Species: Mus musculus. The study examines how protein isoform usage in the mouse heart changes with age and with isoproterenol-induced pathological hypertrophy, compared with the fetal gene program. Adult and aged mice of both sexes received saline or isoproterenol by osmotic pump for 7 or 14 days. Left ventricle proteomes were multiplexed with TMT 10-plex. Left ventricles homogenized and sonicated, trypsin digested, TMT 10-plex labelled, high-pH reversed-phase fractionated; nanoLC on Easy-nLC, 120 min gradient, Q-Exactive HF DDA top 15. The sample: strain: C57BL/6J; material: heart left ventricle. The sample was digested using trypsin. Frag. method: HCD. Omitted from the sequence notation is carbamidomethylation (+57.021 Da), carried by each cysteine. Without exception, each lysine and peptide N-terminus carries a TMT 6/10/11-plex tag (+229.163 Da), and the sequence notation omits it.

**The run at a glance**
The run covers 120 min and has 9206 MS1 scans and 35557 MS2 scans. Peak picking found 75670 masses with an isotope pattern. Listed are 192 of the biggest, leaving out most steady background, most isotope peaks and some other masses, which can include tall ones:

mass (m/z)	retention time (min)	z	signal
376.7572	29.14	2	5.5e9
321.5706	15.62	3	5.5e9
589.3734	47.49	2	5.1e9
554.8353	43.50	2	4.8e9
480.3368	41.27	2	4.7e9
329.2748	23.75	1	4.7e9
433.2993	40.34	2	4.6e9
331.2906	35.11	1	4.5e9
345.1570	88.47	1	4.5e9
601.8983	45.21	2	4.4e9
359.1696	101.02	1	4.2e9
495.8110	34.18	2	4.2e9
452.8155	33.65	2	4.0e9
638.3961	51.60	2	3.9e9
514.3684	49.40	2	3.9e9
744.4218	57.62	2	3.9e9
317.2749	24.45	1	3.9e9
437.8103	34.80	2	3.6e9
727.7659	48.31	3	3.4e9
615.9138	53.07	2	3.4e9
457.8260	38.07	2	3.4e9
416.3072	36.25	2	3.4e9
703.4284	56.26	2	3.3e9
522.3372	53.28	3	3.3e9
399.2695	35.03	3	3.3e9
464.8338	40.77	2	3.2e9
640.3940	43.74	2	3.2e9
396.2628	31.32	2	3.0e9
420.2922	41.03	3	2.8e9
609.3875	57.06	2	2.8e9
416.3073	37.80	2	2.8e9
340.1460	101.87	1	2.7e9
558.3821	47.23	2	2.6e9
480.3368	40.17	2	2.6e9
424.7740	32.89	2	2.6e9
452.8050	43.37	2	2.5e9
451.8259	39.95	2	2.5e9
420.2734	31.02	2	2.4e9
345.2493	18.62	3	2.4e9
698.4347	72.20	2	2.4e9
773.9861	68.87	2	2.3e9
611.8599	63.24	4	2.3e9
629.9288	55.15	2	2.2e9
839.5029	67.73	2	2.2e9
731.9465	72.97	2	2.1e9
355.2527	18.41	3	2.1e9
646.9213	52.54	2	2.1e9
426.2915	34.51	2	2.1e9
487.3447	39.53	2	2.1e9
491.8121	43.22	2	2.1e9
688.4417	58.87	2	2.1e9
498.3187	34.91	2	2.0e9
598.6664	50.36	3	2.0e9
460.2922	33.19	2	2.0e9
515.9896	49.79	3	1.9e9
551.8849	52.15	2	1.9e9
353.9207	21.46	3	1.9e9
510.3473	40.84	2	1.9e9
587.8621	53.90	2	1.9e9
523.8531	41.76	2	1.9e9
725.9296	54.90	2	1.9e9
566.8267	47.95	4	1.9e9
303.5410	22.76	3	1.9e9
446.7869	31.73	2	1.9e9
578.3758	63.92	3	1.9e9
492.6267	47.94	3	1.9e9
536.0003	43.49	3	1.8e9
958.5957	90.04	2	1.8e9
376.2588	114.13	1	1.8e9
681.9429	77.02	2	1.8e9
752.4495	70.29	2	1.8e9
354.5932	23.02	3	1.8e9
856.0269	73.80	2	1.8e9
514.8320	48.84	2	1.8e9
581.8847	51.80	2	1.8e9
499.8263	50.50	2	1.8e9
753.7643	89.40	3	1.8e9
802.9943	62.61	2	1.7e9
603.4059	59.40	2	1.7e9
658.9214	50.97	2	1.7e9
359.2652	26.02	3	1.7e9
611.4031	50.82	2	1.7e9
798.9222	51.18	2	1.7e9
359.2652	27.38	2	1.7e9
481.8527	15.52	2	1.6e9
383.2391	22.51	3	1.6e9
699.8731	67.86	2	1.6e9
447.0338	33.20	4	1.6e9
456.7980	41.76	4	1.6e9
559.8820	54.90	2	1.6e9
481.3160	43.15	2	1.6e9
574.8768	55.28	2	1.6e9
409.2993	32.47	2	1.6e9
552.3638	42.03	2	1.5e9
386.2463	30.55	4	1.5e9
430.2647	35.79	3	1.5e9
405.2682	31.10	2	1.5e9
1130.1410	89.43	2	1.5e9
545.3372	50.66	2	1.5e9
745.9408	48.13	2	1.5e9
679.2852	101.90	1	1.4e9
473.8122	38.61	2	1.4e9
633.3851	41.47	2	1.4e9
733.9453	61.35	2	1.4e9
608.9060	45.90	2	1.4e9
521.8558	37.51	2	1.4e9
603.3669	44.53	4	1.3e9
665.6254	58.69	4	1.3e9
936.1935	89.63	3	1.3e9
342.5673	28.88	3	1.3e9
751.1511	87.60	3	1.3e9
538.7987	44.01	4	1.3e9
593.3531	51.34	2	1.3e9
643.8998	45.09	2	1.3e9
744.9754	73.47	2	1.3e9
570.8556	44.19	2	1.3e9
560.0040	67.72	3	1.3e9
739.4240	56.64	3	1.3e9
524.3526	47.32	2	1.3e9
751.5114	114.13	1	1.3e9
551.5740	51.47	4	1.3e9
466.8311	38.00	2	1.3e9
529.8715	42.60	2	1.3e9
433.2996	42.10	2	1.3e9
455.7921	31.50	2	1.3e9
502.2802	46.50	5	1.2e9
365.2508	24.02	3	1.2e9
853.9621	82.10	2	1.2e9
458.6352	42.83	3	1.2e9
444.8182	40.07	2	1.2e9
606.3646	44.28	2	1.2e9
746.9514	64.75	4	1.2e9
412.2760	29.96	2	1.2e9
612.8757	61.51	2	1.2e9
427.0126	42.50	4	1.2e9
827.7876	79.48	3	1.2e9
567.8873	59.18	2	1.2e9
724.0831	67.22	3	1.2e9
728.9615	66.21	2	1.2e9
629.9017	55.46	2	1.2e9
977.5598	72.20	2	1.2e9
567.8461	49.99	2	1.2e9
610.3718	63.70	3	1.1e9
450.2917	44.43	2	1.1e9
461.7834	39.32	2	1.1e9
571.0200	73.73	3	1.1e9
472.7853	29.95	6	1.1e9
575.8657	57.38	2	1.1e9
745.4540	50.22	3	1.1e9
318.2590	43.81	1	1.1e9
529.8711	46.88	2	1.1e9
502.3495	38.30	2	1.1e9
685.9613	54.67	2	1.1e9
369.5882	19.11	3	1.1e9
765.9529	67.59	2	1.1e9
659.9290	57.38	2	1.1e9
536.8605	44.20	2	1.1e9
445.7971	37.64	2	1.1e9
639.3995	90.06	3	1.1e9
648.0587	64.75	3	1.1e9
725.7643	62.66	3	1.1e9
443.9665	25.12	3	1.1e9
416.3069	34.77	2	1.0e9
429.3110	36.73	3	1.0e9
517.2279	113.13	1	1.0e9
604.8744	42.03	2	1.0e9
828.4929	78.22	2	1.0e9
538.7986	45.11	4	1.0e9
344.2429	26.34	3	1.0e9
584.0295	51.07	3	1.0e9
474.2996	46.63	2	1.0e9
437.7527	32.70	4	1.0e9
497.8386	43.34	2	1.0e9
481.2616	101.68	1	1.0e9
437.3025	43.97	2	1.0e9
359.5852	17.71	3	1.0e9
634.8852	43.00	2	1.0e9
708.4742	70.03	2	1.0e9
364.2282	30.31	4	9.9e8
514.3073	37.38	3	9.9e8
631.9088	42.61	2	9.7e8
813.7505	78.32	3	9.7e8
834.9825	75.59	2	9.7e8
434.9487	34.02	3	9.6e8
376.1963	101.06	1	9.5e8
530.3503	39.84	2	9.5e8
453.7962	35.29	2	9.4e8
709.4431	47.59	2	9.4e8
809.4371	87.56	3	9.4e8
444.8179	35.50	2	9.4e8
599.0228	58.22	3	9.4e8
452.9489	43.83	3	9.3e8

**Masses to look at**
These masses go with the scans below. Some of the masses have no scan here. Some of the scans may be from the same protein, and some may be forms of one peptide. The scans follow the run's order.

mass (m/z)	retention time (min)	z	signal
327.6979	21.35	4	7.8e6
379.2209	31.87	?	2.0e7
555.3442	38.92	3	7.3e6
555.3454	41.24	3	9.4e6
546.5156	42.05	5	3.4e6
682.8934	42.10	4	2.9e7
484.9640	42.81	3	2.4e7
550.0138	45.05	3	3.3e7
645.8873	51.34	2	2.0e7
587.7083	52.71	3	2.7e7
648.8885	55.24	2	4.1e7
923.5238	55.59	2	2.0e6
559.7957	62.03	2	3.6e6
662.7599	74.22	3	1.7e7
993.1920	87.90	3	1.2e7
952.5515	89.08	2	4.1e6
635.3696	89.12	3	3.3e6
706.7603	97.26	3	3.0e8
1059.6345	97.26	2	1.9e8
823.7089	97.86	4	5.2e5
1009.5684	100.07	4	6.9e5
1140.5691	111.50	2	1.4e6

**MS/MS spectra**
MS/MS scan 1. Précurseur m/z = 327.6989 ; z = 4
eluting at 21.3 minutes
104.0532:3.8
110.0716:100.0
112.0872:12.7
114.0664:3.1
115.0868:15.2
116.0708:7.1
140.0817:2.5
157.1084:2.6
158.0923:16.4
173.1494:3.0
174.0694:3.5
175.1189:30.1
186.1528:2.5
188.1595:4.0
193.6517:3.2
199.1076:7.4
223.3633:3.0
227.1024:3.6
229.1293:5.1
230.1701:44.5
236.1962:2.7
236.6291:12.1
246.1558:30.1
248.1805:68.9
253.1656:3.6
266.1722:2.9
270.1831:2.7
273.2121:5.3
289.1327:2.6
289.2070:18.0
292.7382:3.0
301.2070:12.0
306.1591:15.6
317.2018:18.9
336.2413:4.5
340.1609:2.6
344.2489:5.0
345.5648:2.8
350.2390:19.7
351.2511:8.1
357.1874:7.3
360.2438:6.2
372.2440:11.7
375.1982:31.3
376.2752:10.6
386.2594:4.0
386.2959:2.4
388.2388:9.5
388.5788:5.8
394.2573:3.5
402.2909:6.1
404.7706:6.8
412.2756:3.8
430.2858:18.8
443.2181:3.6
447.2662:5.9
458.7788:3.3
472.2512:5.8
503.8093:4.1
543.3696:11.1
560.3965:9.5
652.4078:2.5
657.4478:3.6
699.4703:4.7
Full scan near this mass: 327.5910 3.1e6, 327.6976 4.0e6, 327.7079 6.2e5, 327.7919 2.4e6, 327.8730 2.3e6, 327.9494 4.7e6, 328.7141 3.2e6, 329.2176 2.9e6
Peak annotations:
* 110.0716 = imm H
* 112.0872 = imm R-NH3
* 157.1084 = y1-H2O
* 158.0923 = y1-NH3
* 175.1189 = y1
* 199.1076 = PE-CO internal
* 227.1024 = PE internal
* 229.1293 = y2-NH3
* 230.1701 = intact tag
* 236.6291 = y4^2+
* 246.1558 = y2
* 289.2070 = a1
* 317.2018 = b1
* 350.2390 = b4^2+
* 357.1874 = y3-H2O
* 375.1982 = y3
* 402.2909 = a2
* 412.2756 = b2-H2O
* 430.2858 = b2
* 458.7788 = b6-NH3^2+
* 472.2512 = y4
* 543.3696 = b3
* 699.4703 = b4
Peptide: SLLRHPEAR, high, 99%
From: 2-oxoglutarate dehydrogenase complex component E1 (Ogdh, Q60597)

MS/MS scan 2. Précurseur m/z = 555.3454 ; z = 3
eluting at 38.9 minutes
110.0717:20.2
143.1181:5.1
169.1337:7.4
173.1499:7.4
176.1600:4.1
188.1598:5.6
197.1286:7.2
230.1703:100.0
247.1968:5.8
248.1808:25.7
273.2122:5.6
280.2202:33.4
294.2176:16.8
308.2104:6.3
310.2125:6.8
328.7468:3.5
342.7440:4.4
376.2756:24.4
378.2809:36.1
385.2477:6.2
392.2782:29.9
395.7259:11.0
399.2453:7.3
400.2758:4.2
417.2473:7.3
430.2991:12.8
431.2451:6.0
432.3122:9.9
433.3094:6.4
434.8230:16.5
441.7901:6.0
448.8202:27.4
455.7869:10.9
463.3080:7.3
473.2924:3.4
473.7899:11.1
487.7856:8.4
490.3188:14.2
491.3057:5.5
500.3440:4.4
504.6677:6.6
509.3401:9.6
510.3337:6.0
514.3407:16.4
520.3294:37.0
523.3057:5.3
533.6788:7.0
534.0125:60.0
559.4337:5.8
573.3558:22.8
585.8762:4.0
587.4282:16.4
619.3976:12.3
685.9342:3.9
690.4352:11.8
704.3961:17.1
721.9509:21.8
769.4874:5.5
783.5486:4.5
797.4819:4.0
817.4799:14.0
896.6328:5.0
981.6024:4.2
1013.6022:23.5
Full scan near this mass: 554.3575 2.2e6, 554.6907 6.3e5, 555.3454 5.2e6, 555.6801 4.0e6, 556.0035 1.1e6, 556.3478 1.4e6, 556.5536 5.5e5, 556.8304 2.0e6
Peak annotations:
* 230.1703 = intact tag
* 294.2176 = b1^2+
* 342.7440 = b2^2+
* 376.2756 = y1
* 392.2782 = b3^2+
* 448.8202 = b4^2+
* 473.2924 = y2-NH3
* 490.3188 = y2
* 514.3407 = b5^2+
* 534.0125 = precursor-CH4SO^3+
* 559.4337 = a1
* 573.3558 = y3-CH4SO
* 587.4282 = b1
* 704.3961 = y4-CH4SO
* 783.5486 = b3
* 817.4799 = y5-CH4SO
* 896.6328 = b4
* 1013.6022 = y7-CH4SO
Peptide: KPVLMM(+15.99)NK, fairly high, 90%; KPVLM(+15.99)MNK, very low, 5%
Localization is not certain.
From: Elongation factor 2 (Eef2, P58252)

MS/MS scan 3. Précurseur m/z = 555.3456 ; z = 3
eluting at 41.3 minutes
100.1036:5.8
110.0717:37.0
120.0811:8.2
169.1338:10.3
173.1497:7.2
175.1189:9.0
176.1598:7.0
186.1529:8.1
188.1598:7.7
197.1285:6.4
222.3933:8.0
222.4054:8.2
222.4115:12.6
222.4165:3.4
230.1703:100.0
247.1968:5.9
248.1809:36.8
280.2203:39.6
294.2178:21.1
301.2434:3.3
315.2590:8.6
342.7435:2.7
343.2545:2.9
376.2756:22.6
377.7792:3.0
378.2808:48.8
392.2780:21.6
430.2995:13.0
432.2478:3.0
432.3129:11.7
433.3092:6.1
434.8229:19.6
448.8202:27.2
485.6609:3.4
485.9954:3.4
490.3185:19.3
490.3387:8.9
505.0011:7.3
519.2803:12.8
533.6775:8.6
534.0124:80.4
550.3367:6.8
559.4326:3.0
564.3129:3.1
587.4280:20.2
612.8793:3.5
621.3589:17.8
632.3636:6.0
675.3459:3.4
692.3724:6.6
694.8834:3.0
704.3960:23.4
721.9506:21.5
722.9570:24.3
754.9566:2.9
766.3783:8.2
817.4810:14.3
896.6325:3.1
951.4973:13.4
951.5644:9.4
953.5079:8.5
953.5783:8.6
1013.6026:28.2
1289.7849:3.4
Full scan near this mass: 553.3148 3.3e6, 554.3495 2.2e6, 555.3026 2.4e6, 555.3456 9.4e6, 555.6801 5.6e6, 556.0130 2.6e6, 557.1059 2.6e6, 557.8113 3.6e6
Same precursor as scan 2, but 2 min later. A modification may sit on another residue here, which would move the fragments between the two sites. Recurring here: that scan's b1, b1^2+, b2^2+, b3^2+, b4, b4^2+, y1 and y2.
Peak annotations:
* 230.1703 = intact tag
* 294.2178 = b1^2+
* 342.7435 = b2^2+
* 376.2756 = y1
* 392.2780 = b3^2+
* 448.8202 = b4^2+
* 490.3185 = y2
* 534.0124 = precursor-CH4SO^3+
* 559.4326 = a1
* 587.4280 = b1
* 621.3589 = y3
* 704.3960 = y4-CH4SO
* 817.4810 = y5-CH4SO
* 896.6325 = b4
* 1013.6026 = y7-CH4SO
Peptide: KPVLM(+15.99)MNK, high, 98%
From: Elongation factor 2 (Eef2, P58252)

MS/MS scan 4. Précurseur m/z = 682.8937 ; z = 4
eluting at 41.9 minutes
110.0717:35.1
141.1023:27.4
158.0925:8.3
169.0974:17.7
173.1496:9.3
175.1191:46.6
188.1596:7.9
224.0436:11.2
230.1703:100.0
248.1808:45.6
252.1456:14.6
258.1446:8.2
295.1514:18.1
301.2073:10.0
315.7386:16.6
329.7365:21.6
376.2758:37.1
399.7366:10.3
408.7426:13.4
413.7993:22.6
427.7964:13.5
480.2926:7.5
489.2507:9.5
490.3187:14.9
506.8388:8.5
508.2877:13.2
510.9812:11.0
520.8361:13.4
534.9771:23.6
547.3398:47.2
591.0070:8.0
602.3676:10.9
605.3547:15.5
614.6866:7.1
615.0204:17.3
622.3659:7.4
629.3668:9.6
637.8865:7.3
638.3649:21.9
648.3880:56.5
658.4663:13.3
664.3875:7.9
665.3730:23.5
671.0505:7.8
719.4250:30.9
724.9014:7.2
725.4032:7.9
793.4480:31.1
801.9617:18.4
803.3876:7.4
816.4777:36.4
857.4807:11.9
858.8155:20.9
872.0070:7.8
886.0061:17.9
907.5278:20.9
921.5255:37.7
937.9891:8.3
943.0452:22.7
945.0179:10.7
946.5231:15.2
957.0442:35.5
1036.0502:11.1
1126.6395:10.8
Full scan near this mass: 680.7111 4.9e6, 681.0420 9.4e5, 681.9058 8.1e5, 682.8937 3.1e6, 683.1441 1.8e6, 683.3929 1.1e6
Peak annotations:
* 141.1023 = PA-CO internal
* 169.0974 = PA internal
* 230.1703 = intact tag
* 301.2073 = b1
* 329.7365 = b2^2+
* 376.2758 = y1
* 399.7366 = y6-H2O^2+
* 408.7426 = y6^2+
* 427.7964 = b4^2+
* 490.3187 = y2
* 520.8361 = b5^2+
* 534.9771 = b10^3+
* 547.3398 = y3
* 591.0070 = b12^3+
* 602.3676 = b6^2+
* 614.6866 = b13^3+
* 637.8865 = b7^2+
* 638.3649 = b14^3+
* 648.3880 = y4
* 658.4663 = b2
* 719.4250 = y5
* 793.4480 = b10-NH3^2+
* 801.9617 = b10^2+
* 816.4777 = y6
* 886.0061 = b12^2+
* 921.5255 = b13^2+
* 937.9891 = y16^2+
* 957.0442 = b14^2+
* 1036.0502 = y18^2+
* 1126.6395 = y10
Peptide: AKPVWYAGRDPAAAPATGNK, high, 99%
From: 2-oxoglutarate dehydrogenase complex component E1 (Ogdh, Q60597)

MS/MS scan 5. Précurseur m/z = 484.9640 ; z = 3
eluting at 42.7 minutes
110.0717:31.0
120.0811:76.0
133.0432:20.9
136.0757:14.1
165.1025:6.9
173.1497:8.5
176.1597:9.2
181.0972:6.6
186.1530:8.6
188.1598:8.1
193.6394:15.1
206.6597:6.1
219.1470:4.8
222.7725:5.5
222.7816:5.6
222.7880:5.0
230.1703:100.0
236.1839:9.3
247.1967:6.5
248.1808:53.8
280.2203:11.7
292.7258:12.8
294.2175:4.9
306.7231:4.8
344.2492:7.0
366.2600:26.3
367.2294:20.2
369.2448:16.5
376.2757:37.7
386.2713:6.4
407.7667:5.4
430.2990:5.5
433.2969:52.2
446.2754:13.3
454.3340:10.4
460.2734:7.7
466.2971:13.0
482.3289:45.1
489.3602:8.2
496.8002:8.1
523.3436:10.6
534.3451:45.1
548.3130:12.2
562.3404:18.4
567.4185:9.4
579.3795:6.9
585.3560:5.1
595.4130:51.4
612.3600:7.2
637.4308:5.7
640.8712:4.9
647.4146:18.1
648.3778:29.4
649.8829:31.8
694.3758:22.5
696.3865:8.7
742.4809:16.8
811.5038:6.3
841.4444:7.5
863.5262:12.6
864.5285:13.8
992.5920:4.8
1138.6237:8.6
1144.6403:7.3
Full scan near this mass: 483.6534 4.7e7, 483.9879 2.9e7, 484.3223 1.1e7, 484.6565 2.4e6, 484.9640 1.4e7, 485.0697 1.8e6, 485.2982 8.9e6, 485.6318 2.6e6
Peak annotations:
* 120.0811 = imm F
* 133.0432 = imm C(cam)
* 193.6394 = b1^2+
* 230.1703 = intact tag
* 306.7231 = b3^2+
* 376.2757 = y1
* 386.2713 = b1
* 433.2969 = y2
* 460.2734 = b5^2+
* 482.3289 = b2-NH3
* 534.3451 = y3
* 595.4130 = b3-NH3
* 694.3758 = y4
* 742.4809 = b4-NH3
* 841.4444 = y5
Peptide: RLLFCTGK, low, 50%; RLIFCTGK, low, 50%
The I/L forms fit the peaks equally well.
From: 2-oxoglutarate dehydrogenase complex component E1 (Ogdh, Q60597)

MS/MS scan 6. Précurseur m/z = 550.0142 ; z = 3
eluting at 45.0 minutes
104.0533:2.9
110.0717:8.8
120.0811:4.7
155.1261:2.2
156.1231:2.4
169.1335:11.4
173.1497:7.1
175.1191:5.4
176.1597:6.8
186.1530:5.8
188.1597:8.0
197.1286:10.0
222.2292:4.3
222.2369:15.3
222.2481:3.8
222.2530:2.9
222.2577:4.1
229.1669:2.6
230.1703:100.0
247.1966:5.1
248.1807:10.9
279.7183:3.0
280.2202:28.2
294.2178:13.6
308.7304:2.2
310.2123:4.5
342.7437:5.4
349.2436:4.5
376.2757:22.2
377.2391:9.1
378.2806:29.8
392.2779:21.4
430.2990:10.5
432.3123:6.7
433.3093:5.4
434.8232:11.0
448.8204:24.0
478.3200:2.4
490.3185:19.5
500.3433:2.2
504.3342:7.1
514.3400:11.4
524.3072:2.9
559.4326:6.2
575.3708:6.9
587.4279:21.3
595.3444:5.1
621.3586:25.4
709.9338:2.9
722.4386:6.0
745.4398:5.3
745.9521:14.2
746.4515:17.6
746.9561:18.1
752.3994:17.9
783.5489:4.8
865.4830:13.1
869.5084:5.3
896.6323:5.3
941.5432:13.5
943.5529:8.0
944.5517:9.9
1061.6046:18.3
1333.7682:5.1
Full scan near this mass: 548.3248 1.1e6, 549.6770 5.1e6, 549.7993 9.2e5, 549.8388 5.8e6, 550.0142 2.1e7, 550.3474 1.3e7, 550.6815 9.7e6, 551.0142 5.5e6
Against scan 2, the neutral mass is about 15.99 Da lighter. Shared peaks include scan 2's b2^2+, b3, b3^2+, b4, b4^2+, b5^2+, y1 and y2.
Peak annotations:
* 104.0533 = imm M
* 230.1703 = intact tag
* 294.2178 = b1^2+
* 310.2123 = PVL internal
* 342.7437 = b2^2+
* 376.2757 = y1
* 392.2779 = b3^2+
* 448.8204 = b4^2+
* 490.3185 = y2
* 514.3400 = b5^2+
* 559.4326 = a1
* 587.4279 = b1
* 621.3586 = y3
* 752.3994 = y4
* 783.5489 = b3
* 865.4830 = y5
* 896.6323 = b4
* 1061.6046 = y7
Peptide: KPVLMMNK, high, 99%
From: Elongation factor 2 (Eef2, P58252)

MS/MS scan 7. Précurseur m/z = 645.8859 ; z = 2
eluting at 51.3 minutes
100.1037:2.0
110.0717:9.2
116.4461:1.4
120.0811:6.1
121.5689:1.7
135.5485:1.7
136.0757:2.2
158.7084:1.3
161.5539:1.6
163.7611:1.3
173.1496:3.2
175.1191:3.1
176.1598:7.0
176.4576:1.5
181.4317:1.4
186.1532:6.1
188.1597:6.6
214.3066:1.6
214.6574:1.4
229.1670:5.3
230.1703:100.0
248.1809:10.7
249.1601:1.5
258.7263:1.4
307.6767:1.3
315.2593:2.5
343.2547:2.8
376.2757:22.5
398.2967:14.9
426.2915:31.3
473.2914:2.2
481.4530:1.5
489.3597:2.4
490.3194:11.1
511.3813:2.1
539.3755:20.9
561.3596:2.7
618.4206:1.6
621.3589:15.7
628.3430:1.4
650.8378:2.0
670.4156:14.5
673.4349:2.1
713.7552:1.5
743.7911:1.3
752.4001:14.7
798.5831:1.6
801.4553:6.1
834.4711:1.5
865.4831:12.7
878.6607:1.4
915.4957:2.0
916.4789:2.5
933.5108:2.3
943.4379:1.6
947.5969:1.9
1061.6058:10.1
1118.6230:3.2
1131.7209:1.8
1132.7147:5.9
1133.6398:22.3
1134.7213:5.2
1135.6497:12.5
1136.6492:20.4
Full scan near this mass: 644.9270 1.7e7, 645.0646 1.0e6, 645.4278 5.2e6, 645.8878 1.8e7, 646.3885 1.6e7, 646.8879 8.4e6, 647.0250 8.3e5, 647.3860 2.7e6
Against scan 6, the neutral mass is about 357.26 Da lighter. Recurring here: that scan's y1, y2, y3, y4 and y5. Shifted by that mass: scan 6's b3 to 426.2915 (b2 here), b4 to 539.3755 (b3 here).
Peak annotations:
* 230.1703 = intact tag
* 376.2757 = y1
* 398.2967 = a2
* 426.2915 = b2
* 473.2914 = y2-NH3
* 490.3194 = y2
* 511.3813 = a3
* 539.3755 = b3
* 621.3589 = y3
* 670.4156 = b4
* 752.4001 = y4
* 801.4553 = b5
* 865.4831 = y5
* 915.4957 = b6
Peptide: PVLMMNK, high, 98%
From: Elongation factor 2 (Eef2, P58252)

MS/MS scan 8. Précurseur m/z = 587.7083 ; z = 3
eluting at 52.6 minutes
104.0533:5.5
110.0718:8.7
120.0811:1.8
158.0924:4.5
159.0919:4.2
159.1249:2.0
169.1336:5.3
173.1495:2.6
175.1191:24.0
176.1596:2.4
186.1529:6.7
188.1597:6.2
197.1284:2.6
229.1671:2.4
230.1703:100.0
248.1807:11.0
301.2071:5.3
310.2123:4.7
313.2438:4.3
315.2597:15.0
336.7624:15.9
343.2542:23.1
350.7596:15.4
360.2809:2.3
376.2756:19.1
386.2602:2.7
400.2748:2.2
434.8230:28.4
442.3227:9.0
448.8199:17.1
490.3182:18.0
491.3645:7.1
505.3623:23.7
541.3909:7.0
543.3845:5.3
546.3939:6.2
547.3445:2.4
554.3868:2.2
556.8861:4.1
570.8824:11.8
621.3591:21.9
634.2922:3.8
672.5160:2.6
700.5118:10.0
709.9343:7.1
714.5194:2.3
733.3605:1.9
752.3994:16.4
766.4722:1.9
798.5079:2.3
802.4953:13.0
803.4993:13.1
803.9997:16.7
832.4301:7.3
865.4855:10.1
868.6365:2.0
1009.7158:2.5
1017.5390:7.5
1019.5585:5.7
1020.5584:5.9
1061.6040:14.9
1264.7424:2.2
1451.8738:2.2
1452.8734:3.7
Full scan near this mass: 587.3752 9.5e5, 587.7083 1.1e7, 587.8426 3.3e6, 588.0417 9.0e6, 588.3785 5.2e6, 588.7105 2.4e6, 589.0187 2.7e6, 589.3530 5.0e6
Relative to scan 6, the neutral mass is about 113.08 Da heavier. The peaks in common include that scan's y1, y2, y3, y4, y5 and y7. Moved by the same mass, divided by the ion's charge: scan 6's b1 to 700.5118 (b2 here), b1^2+ to 350.7596 (b2^2+ here), b3^2+ to 448.8199 (b4^2+ here), b4 to 1009.7158 (b5 here), b4^2+ to 505.3623 (b5^2+ here).
Peak annotations:
* 104.0533 = imm M
* 230.1703 = intact tag
* 310.2123 = PVL internal
* 315.2597 = a1
* 343.2542 = b1
* 350.7596 = b2^2+
* 376.2756 = y1
* 448.8199 = b4^2+
* 490.3182 = y2
* 505.3623 = b5^2+
* 554.3868 = KPV internal
* 570.8824 = b6^2+
* 621.3591 = y3
* 672.5160 = a2
* 700.5118 = b2
* 709.9343 = y8^2+
* 752.3994 = y4
* 865.4855 = y5
* 1009.7158 = b5
* 1061.6040 = y7
Peptide: IKPVLMMNK, high, 99%
From: Elongation factor 2 (Eef2, P58252)

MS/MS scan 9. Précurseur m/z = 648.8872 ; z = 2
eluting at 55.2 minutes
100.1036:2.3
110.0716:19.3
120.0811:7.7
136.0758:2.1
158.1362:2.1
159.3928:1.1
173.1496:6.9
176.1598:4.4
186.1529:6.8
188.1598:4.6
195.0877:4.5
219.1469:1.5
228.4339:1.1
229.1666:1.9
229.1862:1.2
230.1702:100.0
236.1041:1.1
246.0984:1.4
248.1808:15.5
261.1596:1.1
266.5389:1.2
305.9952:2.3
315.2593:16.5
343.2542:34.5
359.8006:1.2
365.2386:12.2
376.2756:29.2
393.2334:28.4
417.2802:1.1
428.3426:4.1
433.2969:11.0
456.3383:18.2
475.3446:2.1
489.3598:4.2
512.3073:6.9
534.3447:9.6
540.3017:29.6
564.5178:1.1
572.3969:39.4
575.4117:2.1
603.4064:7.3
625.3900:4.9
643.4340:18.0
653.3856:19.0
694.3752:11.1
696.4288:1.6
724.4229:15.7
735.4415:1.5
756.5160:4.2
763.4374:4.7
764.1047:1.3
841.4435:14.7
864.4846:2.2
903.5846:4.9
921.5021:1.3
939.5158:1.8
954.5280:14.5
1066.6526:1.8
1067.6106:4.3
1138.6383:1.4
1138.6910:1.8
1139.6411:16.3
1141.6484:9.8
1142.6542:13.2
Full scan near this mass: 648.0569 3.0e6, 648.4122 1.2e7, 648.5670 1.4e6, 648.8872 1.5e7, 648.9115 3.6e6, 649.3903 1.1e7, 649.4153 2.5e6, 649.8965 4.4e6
Peak annotations:
* 120.0811 = imm F
* 230.1702 = intact tag
* 315.2593 = a1
* 343.2542 = b1
* 376.2756 = y1
* 428.3426 = a2
* 433.2969 = y2
* 456.3383 = b2
* 534.3447 = y3
* 575.4117 = a3
* 603.4064 = b3
* 694.3752 = y4
* 735.4415 = a4
* 763.4374 = b4
* 841.4435 = y5
* 864.4846 = b5
* 921.5021 = b6
* 954.5280 = y6
Peptide: LLFCTGK, low, 45%; LIFCTGK, low, 45%
The I/L forms fit the peaks equally well.
From: 2-oxoglutarate dehydrogenase complex component E1 (Ogdh, Q60597)
Probable second peptide in the scan: YFIAPVK, charge 2, m/z 648.41; its peaks: y2 475.3446, b2 540.3017, y3 572.3969, y4 643.4340, b3 653.3856, b4 724.4229, y5 756.5160, y6 903.5846

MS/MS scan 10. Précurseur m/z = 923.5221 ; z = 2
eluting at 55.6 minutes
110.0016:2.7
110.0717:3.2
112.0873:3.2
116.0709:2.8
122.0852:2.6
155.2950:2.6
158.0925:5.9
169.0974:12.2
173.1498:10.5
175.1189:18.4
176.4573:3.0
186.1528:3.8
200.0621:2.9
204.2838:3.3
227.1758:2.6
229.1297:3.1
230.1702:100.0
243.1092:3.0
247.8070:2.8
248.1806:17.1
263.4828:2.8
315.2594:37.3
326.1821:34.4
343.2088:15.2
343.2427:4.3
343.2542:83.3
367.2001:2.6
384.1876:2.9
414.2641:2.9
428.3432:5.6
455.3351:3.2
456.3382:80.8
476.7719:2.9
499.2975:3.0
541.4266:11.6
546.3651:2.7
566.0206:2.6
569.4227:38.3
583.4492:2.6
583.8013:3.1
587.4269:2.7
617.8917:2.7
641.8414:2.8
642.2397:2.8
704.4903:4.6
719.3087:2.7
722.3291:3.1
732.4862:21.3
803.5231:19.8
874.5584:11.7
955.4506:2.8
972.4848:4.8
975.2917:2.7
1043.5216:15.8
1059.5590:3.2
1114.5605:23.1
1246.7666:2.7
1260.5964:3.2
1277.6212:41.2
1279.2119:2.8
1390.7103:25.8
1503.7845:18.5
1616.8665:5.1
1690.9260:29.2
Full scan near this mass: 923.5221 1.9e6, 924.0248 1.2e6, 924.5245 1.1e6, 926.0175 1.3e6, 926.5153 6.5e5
Peak annotations:
* 112.0873 = imm R-NH3
* 158.0925 = y1-NH3
* 169.0974 = PA internal
* 175.1189 = y1
* 227.1758 = LI internal
* 229.1297 = y2-NH3
* 230.1702 = intact tag
* 243.1092 = NQ internal
* 315.2594 = a1
* 326.1821 = y3-NH3
* 343.2088 = y3
* 343.2542 = b1
* 428.3432 = a2
* 456.3382 = b2
* 499.2975 = y5
* 541.4266 = a3
* 569.4227 = b3
* 704.4903 = a4
* 732.4862 = b4
* 803.5231 = b5
* 874.5584 = b6
* 955.4506 = y10-NH3
* 972.4848 = y10
* 1043.5216 = y11
* 1114.5605 = y12
* 1260.5964 = y13-NH3
* 1277.6212 = y13
* 1390.7103 = y14
* 1503.7845 = y15
Peptide: LLIYAASNQGSGVPAR, high, 99%
From: Ig kappa chain V-III region PC 2880/PC 1229 (P01654)

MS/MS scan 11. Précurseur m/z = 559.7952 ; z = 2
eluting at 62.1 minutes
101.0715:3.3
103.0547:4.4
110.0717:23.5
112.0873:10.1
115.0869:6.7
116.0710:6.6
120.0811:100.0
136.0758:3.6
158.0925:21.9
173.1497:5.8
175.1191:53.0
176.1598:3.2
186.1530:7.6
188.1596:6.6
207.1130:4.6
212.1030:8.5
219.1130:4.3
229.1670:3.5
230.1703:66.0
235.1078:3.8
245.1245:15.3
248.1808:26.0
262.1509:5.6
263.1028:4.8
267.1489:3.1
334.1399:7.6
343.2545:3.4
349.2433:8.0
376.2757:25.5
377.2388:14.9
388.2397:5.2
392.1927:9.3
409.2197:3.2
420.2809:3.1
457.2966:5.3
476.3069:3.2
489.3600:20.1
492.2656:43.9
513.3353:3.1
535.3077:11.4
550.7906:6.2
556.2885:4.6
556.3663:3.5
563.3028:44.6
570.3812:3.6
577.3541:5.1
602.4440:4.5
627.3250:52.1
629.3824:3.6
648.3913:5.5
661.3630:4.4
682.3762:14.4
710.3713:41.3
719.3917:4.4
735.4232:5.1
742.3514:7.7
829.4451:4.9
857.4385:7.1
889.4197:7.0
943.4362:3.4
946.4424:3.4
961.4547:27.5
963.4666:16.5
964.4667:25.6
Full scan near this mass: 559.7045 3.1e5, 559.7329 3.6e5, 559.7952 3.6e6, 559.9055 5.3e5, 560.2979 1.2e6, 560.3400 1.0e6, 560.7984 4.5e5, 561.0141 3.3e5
Peak annotations:
* 112.0873 = imm R-NH3
* 120.0811 = imm F
* 158.0925 = y1-NH3
* 175.1191 = y1
* 207.1130 = FS-CO internal
* 219.1130 = AF internal
* 230.1703 = intact tag
* 235.1078 = FS internal
* 245.1245 = y2-NH3
* 262.1509 = y2
* 334.1399 = DAF internal
* 349.2433 = a1
* 377.2388 = b1
* 392.1927 = y3-NH3
* 409.2197 = y3
* 492.2656 = b2
* 535.3077 = a3
* 550.7906 = precursor-H2O^2+
* 556.2885 = y4
* 563.3028 = b3
* 627.3250 = y5
* 682.3762 = a4
* 710.3713 = b4
* 742.3514 = y6
* 829.4451 = a5
* 857.4385 = b5
Peptide: FDAFFSR, high, 99%
From: Inhibitor of carbonic anhydrase (Inhca, Q9DBD0)

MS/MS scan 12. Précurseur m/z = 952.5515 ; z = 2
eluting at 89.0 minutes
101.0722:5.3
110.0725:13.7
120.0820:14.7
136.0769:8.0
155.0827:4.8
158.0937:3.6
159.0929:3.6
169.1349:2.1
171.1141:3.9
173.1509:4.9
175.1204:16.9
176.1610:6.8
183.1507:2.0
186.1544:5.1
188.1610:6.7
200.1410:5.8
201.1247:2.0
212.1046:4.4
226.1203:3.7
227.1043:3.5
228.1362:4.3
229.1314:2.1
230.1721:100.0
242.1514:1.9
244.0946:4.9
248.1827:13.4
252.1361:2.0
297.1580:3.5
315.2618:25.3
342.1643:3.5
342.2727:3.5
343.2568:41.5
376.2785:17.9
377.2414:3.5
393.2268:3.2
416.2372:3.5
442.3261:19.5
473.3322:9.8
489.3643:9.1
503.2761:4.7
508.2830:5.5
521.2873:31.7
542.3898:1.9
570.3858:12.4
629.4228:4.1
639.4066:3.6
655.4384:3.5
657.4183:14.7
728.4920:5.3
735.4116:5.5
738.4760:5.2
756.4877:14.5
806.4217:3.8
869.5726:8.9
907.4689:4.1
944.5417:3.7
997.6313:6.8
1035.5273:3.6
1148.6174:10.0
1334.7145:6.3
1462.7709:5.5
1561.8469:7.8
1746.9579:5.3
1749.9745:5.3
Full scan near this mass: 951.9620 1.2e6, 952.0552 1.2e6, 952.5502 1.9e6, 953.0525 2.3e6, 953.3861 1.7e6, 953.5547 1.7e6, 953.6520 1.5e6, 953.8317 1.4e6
Peak annotations:
* 101.0722 = imm Q
* 120.0820 = imm F
* 158.0937 = y1-NH3
* 171.1141 = AV internal
* 175.1204 = y1
* 200.1410 = VQ-CO internal
* 228.1362 = VQ internal
* 229.1314 = y2-NH3
* 230.1721 = intact tag
* 242.1514 = IQ internal
* 244.0946 = DQ internal
* 315.2618 = a1
* 343.2568 = b1
* 393.2268 = y3
* 442.3261 = b2
* 503.2761 = y4-H2O
* 521.2873 = y4
* 542.3898 = a3
* 570.3858 = b3
* 629.4228 = a4
* 639.4066 = b4-H2O
* 657.4183 = b4
* 728.4920 = a5
* 738.4760 = b5-H2O
* 756.4877 = b5
* 806.4217 = y7
* 869.5726 = b6
* 907.4689 = y8
* 997.6313 = b7
* 1035.5273 = y9
* 1148.6174 = y10
* 1334.7145 = y12
* 1462.7709 = y13
* 1561.8469 = y14
Peptide: IVQSVIQTAVDQFAR, fairly high, 90%
From: A-kinase anchor protein 12 (Akap12, Q9WTQ5)

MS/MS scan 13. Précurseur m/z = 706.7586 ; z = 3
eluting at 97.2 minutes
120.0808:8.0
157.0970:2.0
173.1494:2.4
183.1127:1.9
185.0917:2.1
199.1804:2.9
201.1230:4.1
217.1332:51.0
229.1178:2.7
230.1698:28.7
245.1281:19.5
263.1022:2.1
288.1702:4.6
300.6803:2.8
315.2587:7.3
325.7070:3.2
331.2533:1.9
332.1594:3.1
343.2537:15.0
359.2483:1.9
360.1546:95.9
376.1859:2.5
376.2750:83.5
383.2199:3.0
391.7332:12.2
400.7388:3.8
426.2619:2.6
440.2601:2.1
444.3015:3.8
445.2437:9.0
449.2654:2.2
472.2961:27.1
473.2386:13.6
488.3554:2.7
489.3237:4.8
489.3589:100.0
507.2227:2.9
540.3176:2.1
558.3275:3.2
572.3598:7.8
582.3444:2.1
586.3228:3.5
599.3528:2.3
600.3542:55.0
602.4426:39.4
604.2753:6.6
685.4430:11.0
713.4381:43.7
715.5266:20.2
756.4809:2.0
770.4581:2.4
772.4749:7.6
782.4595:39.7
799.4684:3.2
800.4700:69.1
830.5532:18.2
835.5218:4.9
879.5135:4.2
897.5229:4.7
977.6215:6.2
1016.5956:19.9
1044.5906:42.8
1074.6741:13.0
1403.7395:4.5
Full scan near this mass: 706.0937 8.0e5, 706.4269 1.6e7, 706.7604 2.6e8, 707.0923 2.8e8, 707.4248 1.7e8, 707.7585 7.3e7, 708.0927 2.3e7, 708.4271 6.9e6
Peak annotations:
* 120.0808 = imm F
* 157.0970 = SP-CO internal
* 183.1127 = LS-H2O internal
* 185.0917 = SP internal
* 201.1230 = LS internal
* 217.1332 = PF-CO internal
* 229.1178 = DL internal
* 230.1698 = intact tag
* 245.1281 = PF internal
* 263.1022 = FD internal
* 315.2587 = a1
* 332.1594 = SPF internal
* 343.2537 = b1
* 359.2483 = y1-NH3
* 360.1546 = PFD internal
* 376.1859 = FDL internal
* 376.2750 = y1
* 444.3015 = a2
* 445.2437 = LSPF internal
* 472.2961 = b2
* 473.2386 = PFDL internal
* 489.3589 = y2
* 507.2227 = FPFD internal
* 572.3598 = a3
* 582.3444 = b3-H2O
* 586.3228 = PFDLL internal
* 600.3542 = b3
* 602.4426 = y3
* 604.2753 = PFPFD internal
* 685.4430 = a4
* 713.4381 = b4
* 715.5266 = y4
* 772.4749 = a5
* 782.4595 = b5-H2O
* 800.4700 = b5
* 830.5532 = y5
* 879.5135 = b6-H2O
* 897.5229 = b6
* 977.6215 = y6
* 1016.5956 = a7
* 1044.5906 = b7
* 1074.6741 = y7
* 1403.7395 = b10
Peptide: IEQLSPFPFDLLLK, high, 99%
From: 2-oxoglutarate dehydrogenase complex component E1 (Ogdh, Q60597)

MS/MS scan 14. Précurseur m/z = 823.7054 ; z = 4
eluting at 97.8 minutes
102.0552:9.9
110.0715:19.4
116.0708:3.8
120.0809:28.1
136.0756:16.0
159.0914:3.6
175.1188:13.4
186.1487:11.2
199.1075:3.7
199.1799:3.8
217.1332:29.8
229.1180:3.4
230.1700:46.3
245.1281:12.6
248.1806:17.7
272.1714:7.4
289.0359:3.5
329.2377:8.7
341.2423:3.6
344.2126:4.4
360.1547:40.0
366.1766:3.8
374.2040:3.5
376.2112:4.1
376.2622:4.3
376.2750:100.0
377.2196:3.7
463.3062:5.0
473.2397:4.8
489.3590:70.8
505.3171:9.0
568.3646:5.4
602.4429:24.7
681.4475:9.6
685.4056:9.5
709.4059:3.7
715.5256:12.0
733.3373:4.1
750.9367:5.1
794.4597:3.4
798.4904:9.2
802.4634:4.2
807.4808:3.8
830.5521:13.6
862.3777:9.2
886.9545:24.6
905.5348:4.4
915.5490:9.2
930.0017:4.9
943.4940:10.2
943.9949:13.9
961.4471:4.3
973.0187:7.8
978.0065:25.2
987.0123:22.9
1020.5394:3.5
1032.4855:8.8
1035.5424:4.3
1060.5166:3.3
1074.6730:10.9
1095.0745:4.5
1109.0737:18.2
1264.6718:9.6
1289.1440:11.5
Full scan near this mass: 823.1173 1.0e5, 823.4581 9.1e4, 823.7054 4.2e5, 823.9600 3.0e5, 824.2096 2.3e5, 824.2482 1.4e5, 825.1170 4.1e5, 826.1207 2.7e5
Peak annotations:
* 102.0552 = imm E
* 120.0809 = imm F
* 217.1332 = PF-CO internal
* 229.1180 = EV internal
* 230.1700 = intact tag
* 245.1281 = PF internal
* 344.2126 = b1
* 360.1547 = PFD internal
* 376.2750 = y1
* 473.2397 = PFDL internal
* 489.3590 = y2
* 602.4429 = y3
* 715.5256 = y4
* 733.3373 = b4
* 830.5521 = y5
* 862.3777 = b5
* 886.9545 = b13^2+
* 943.4940 = b14^2+
* 943.9949 = b14^2+ M+1
* 961.4471 = b6
* 978.0065 = b15-H2O^2+
* 987.0123 = b15^2+
* 1032.4855 = b7
* 1035.5424 = b16^2+
* 1074.6730 = y7
* 1109.0737 = b17^2+
Peptide: NMEEEVAITRIEQLSPFPFDLLLK with an M+1 precursor, high, 99%
From: 2-oxoglutarate dehydrogenase complex component E1 (Ogdh, Q60597)

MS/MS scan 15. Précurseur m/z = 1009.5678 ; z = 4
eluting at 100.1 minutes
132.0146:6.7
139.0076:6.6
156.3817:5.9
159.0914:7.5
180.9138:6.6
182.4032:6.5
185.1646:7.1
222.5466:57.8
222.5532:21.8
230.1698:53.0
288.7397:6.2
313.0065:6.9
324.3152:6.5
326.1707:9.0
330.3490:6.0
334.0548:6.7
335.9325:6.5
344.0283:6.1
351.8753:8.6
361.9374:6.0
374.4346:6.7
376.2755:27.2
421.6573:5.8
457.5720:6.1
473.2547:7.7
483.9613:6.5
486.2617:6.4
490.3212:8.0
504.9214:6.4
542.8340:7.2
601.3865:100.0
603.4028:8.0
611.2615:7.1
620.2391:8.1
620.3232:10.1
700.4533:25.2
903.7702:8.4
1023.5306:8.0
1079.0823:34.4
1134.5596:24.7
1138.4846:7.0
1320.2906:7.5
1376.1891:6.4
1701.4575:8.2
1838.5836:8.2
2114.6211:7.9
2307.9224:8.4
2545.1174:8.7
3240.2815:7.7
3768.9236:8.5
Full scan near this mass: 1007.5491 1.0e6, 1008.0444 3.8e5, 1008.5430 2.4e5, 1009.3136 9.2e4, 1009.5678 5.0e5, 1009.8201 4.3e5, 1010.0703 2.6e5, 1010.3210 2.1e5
Peak annotations:
* 230.1698 = intact tag
* 326.1707 = PEV internal
* 376.2755 = y1
* 473.2547 = b2
* 601.3865 = y3
* 620.3232 = b3
* 700.4533 = y4
* 1079.0823 = b14^2+
* 1134.5596 = b8
Peptide: QDFLTGDQLLFEYKPEVIAEALNQLVPQK with an M+1 precursor, medium, 80%; QDFLTGDQLLFEYKPEVIAEALN(+0.98)QLVPQK, very low, 5%
Either deamidation, or the instrument picked a heavier isotope.
From: Nardilysin (Nrdc, Q8BHG1)

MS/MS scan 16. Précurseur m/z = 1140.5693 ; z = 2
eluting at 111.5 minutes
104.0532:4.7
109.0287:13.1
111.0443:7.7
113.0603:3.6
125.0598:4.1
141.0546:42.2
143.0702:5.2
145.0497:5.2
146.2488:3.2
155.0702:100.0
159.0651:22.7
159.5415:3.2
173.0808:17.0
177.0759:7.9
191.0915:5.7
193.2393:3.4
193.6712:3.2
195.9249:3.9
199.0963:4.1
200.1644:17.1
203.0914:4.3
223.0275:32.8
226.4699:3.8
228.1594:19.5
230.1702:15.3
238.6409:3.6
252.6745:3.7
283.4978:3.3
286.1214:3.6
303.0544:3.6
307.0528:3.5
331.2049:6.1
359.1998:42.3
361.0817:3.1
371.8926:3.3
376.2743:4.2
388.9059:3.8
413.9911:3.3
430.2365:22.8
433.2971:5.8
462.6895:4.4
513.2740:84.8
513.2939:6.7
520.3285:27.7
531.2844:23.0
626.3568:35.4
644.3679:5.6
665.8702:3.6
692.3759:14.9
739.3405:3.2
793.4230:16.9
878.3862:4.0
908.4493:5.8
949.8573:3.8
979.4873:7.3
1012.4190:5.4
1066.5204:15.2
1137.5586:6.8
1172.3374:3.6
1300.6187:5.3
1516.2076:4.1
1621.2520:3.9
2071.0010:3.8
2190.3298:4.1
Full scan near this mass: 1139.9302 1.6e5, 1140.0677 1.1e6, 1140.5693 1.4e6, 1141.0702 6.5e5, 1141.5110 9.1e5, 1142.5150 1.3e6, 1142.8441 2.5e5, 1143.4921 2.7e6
Peak annotations: none made
Peptide: unassigned

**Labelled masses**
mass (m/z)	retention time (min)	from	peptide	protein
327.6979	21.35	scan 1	SLLRHPEAR	Ogdh
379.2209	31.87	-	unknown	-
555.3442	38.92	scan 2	KPVLMM(+15.99)NK (site uncertain)	Eef2
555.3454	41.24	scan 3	KPVLM(+15.99)MNK	Eef2
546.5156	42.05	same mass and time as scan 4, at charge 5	AKPVWYAGRDPAAAPATGNK	Ogdh
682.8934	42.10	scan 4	AKPVWYAGRDPAAAPATGNK	Ogdh
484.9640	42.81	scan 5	RLLFCTGK (I or L uncertain)	Ogdh
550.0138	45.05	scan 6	KPVLMMNK	Eef2
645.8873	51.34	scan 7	PVLMMNK	Eef2
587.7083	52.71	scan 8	IKPVLMMNK	Eef2
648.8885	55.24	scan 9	LLFCTGK (I or L uncertain)	Ogdh
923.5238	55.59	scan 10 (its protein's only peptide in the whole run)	LLIYAASNQGSGVPAR	Ig kappa chain V-III region PC 2880/PC 1229 (P01654) (rests on one peptide)
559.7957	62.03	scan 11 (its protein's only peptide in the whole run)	FDAFFSR	Inhca (rests on one peptide)
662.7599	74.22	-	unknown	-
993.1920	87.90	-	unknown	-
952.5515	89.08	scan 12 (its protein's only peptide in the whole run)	IVQSVIQTAVDQFAR	Akap12 (rests on one peptide)
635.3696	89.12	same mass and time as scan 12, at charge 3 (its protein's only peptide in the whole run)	IVQSVIQTAVDQFAR	Akap12 (rests on one peptide)
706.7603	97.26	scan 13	IEQLSPFPFDLLLK	Ogdh
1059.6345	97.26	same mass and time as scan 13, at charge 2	IEQLSPFPFDLLLK	Ogdh
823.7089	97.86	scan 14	NMEEEVAITRIEQLSPFPFDLLLK with an M+1 precursor	Ogdh
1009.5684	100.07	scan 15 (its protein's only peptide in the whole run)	QDFLTGDQLLFEYKPEVIAEALNQLVPQK with an M+1 precursor (uncertain)	Nrdc (rests on one peptide)
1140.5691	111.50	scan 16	unknown	-

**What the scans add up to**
- Scans 1, 4, 5, 9, 13 and 14: 6 peptides of 2-oxoglutarate dehydrogenase complex component E1 (Ogdh, Q60597). These scans cover residues 861-869, 900-907, 920-943 and 980-999 of its 1023 residues.
- Scans 2, 3, 6, 7 and 8: 3 peptides of Elongation factor 2 (Eef2, P58252). These scans cover residues 151-159 of its 858 residues.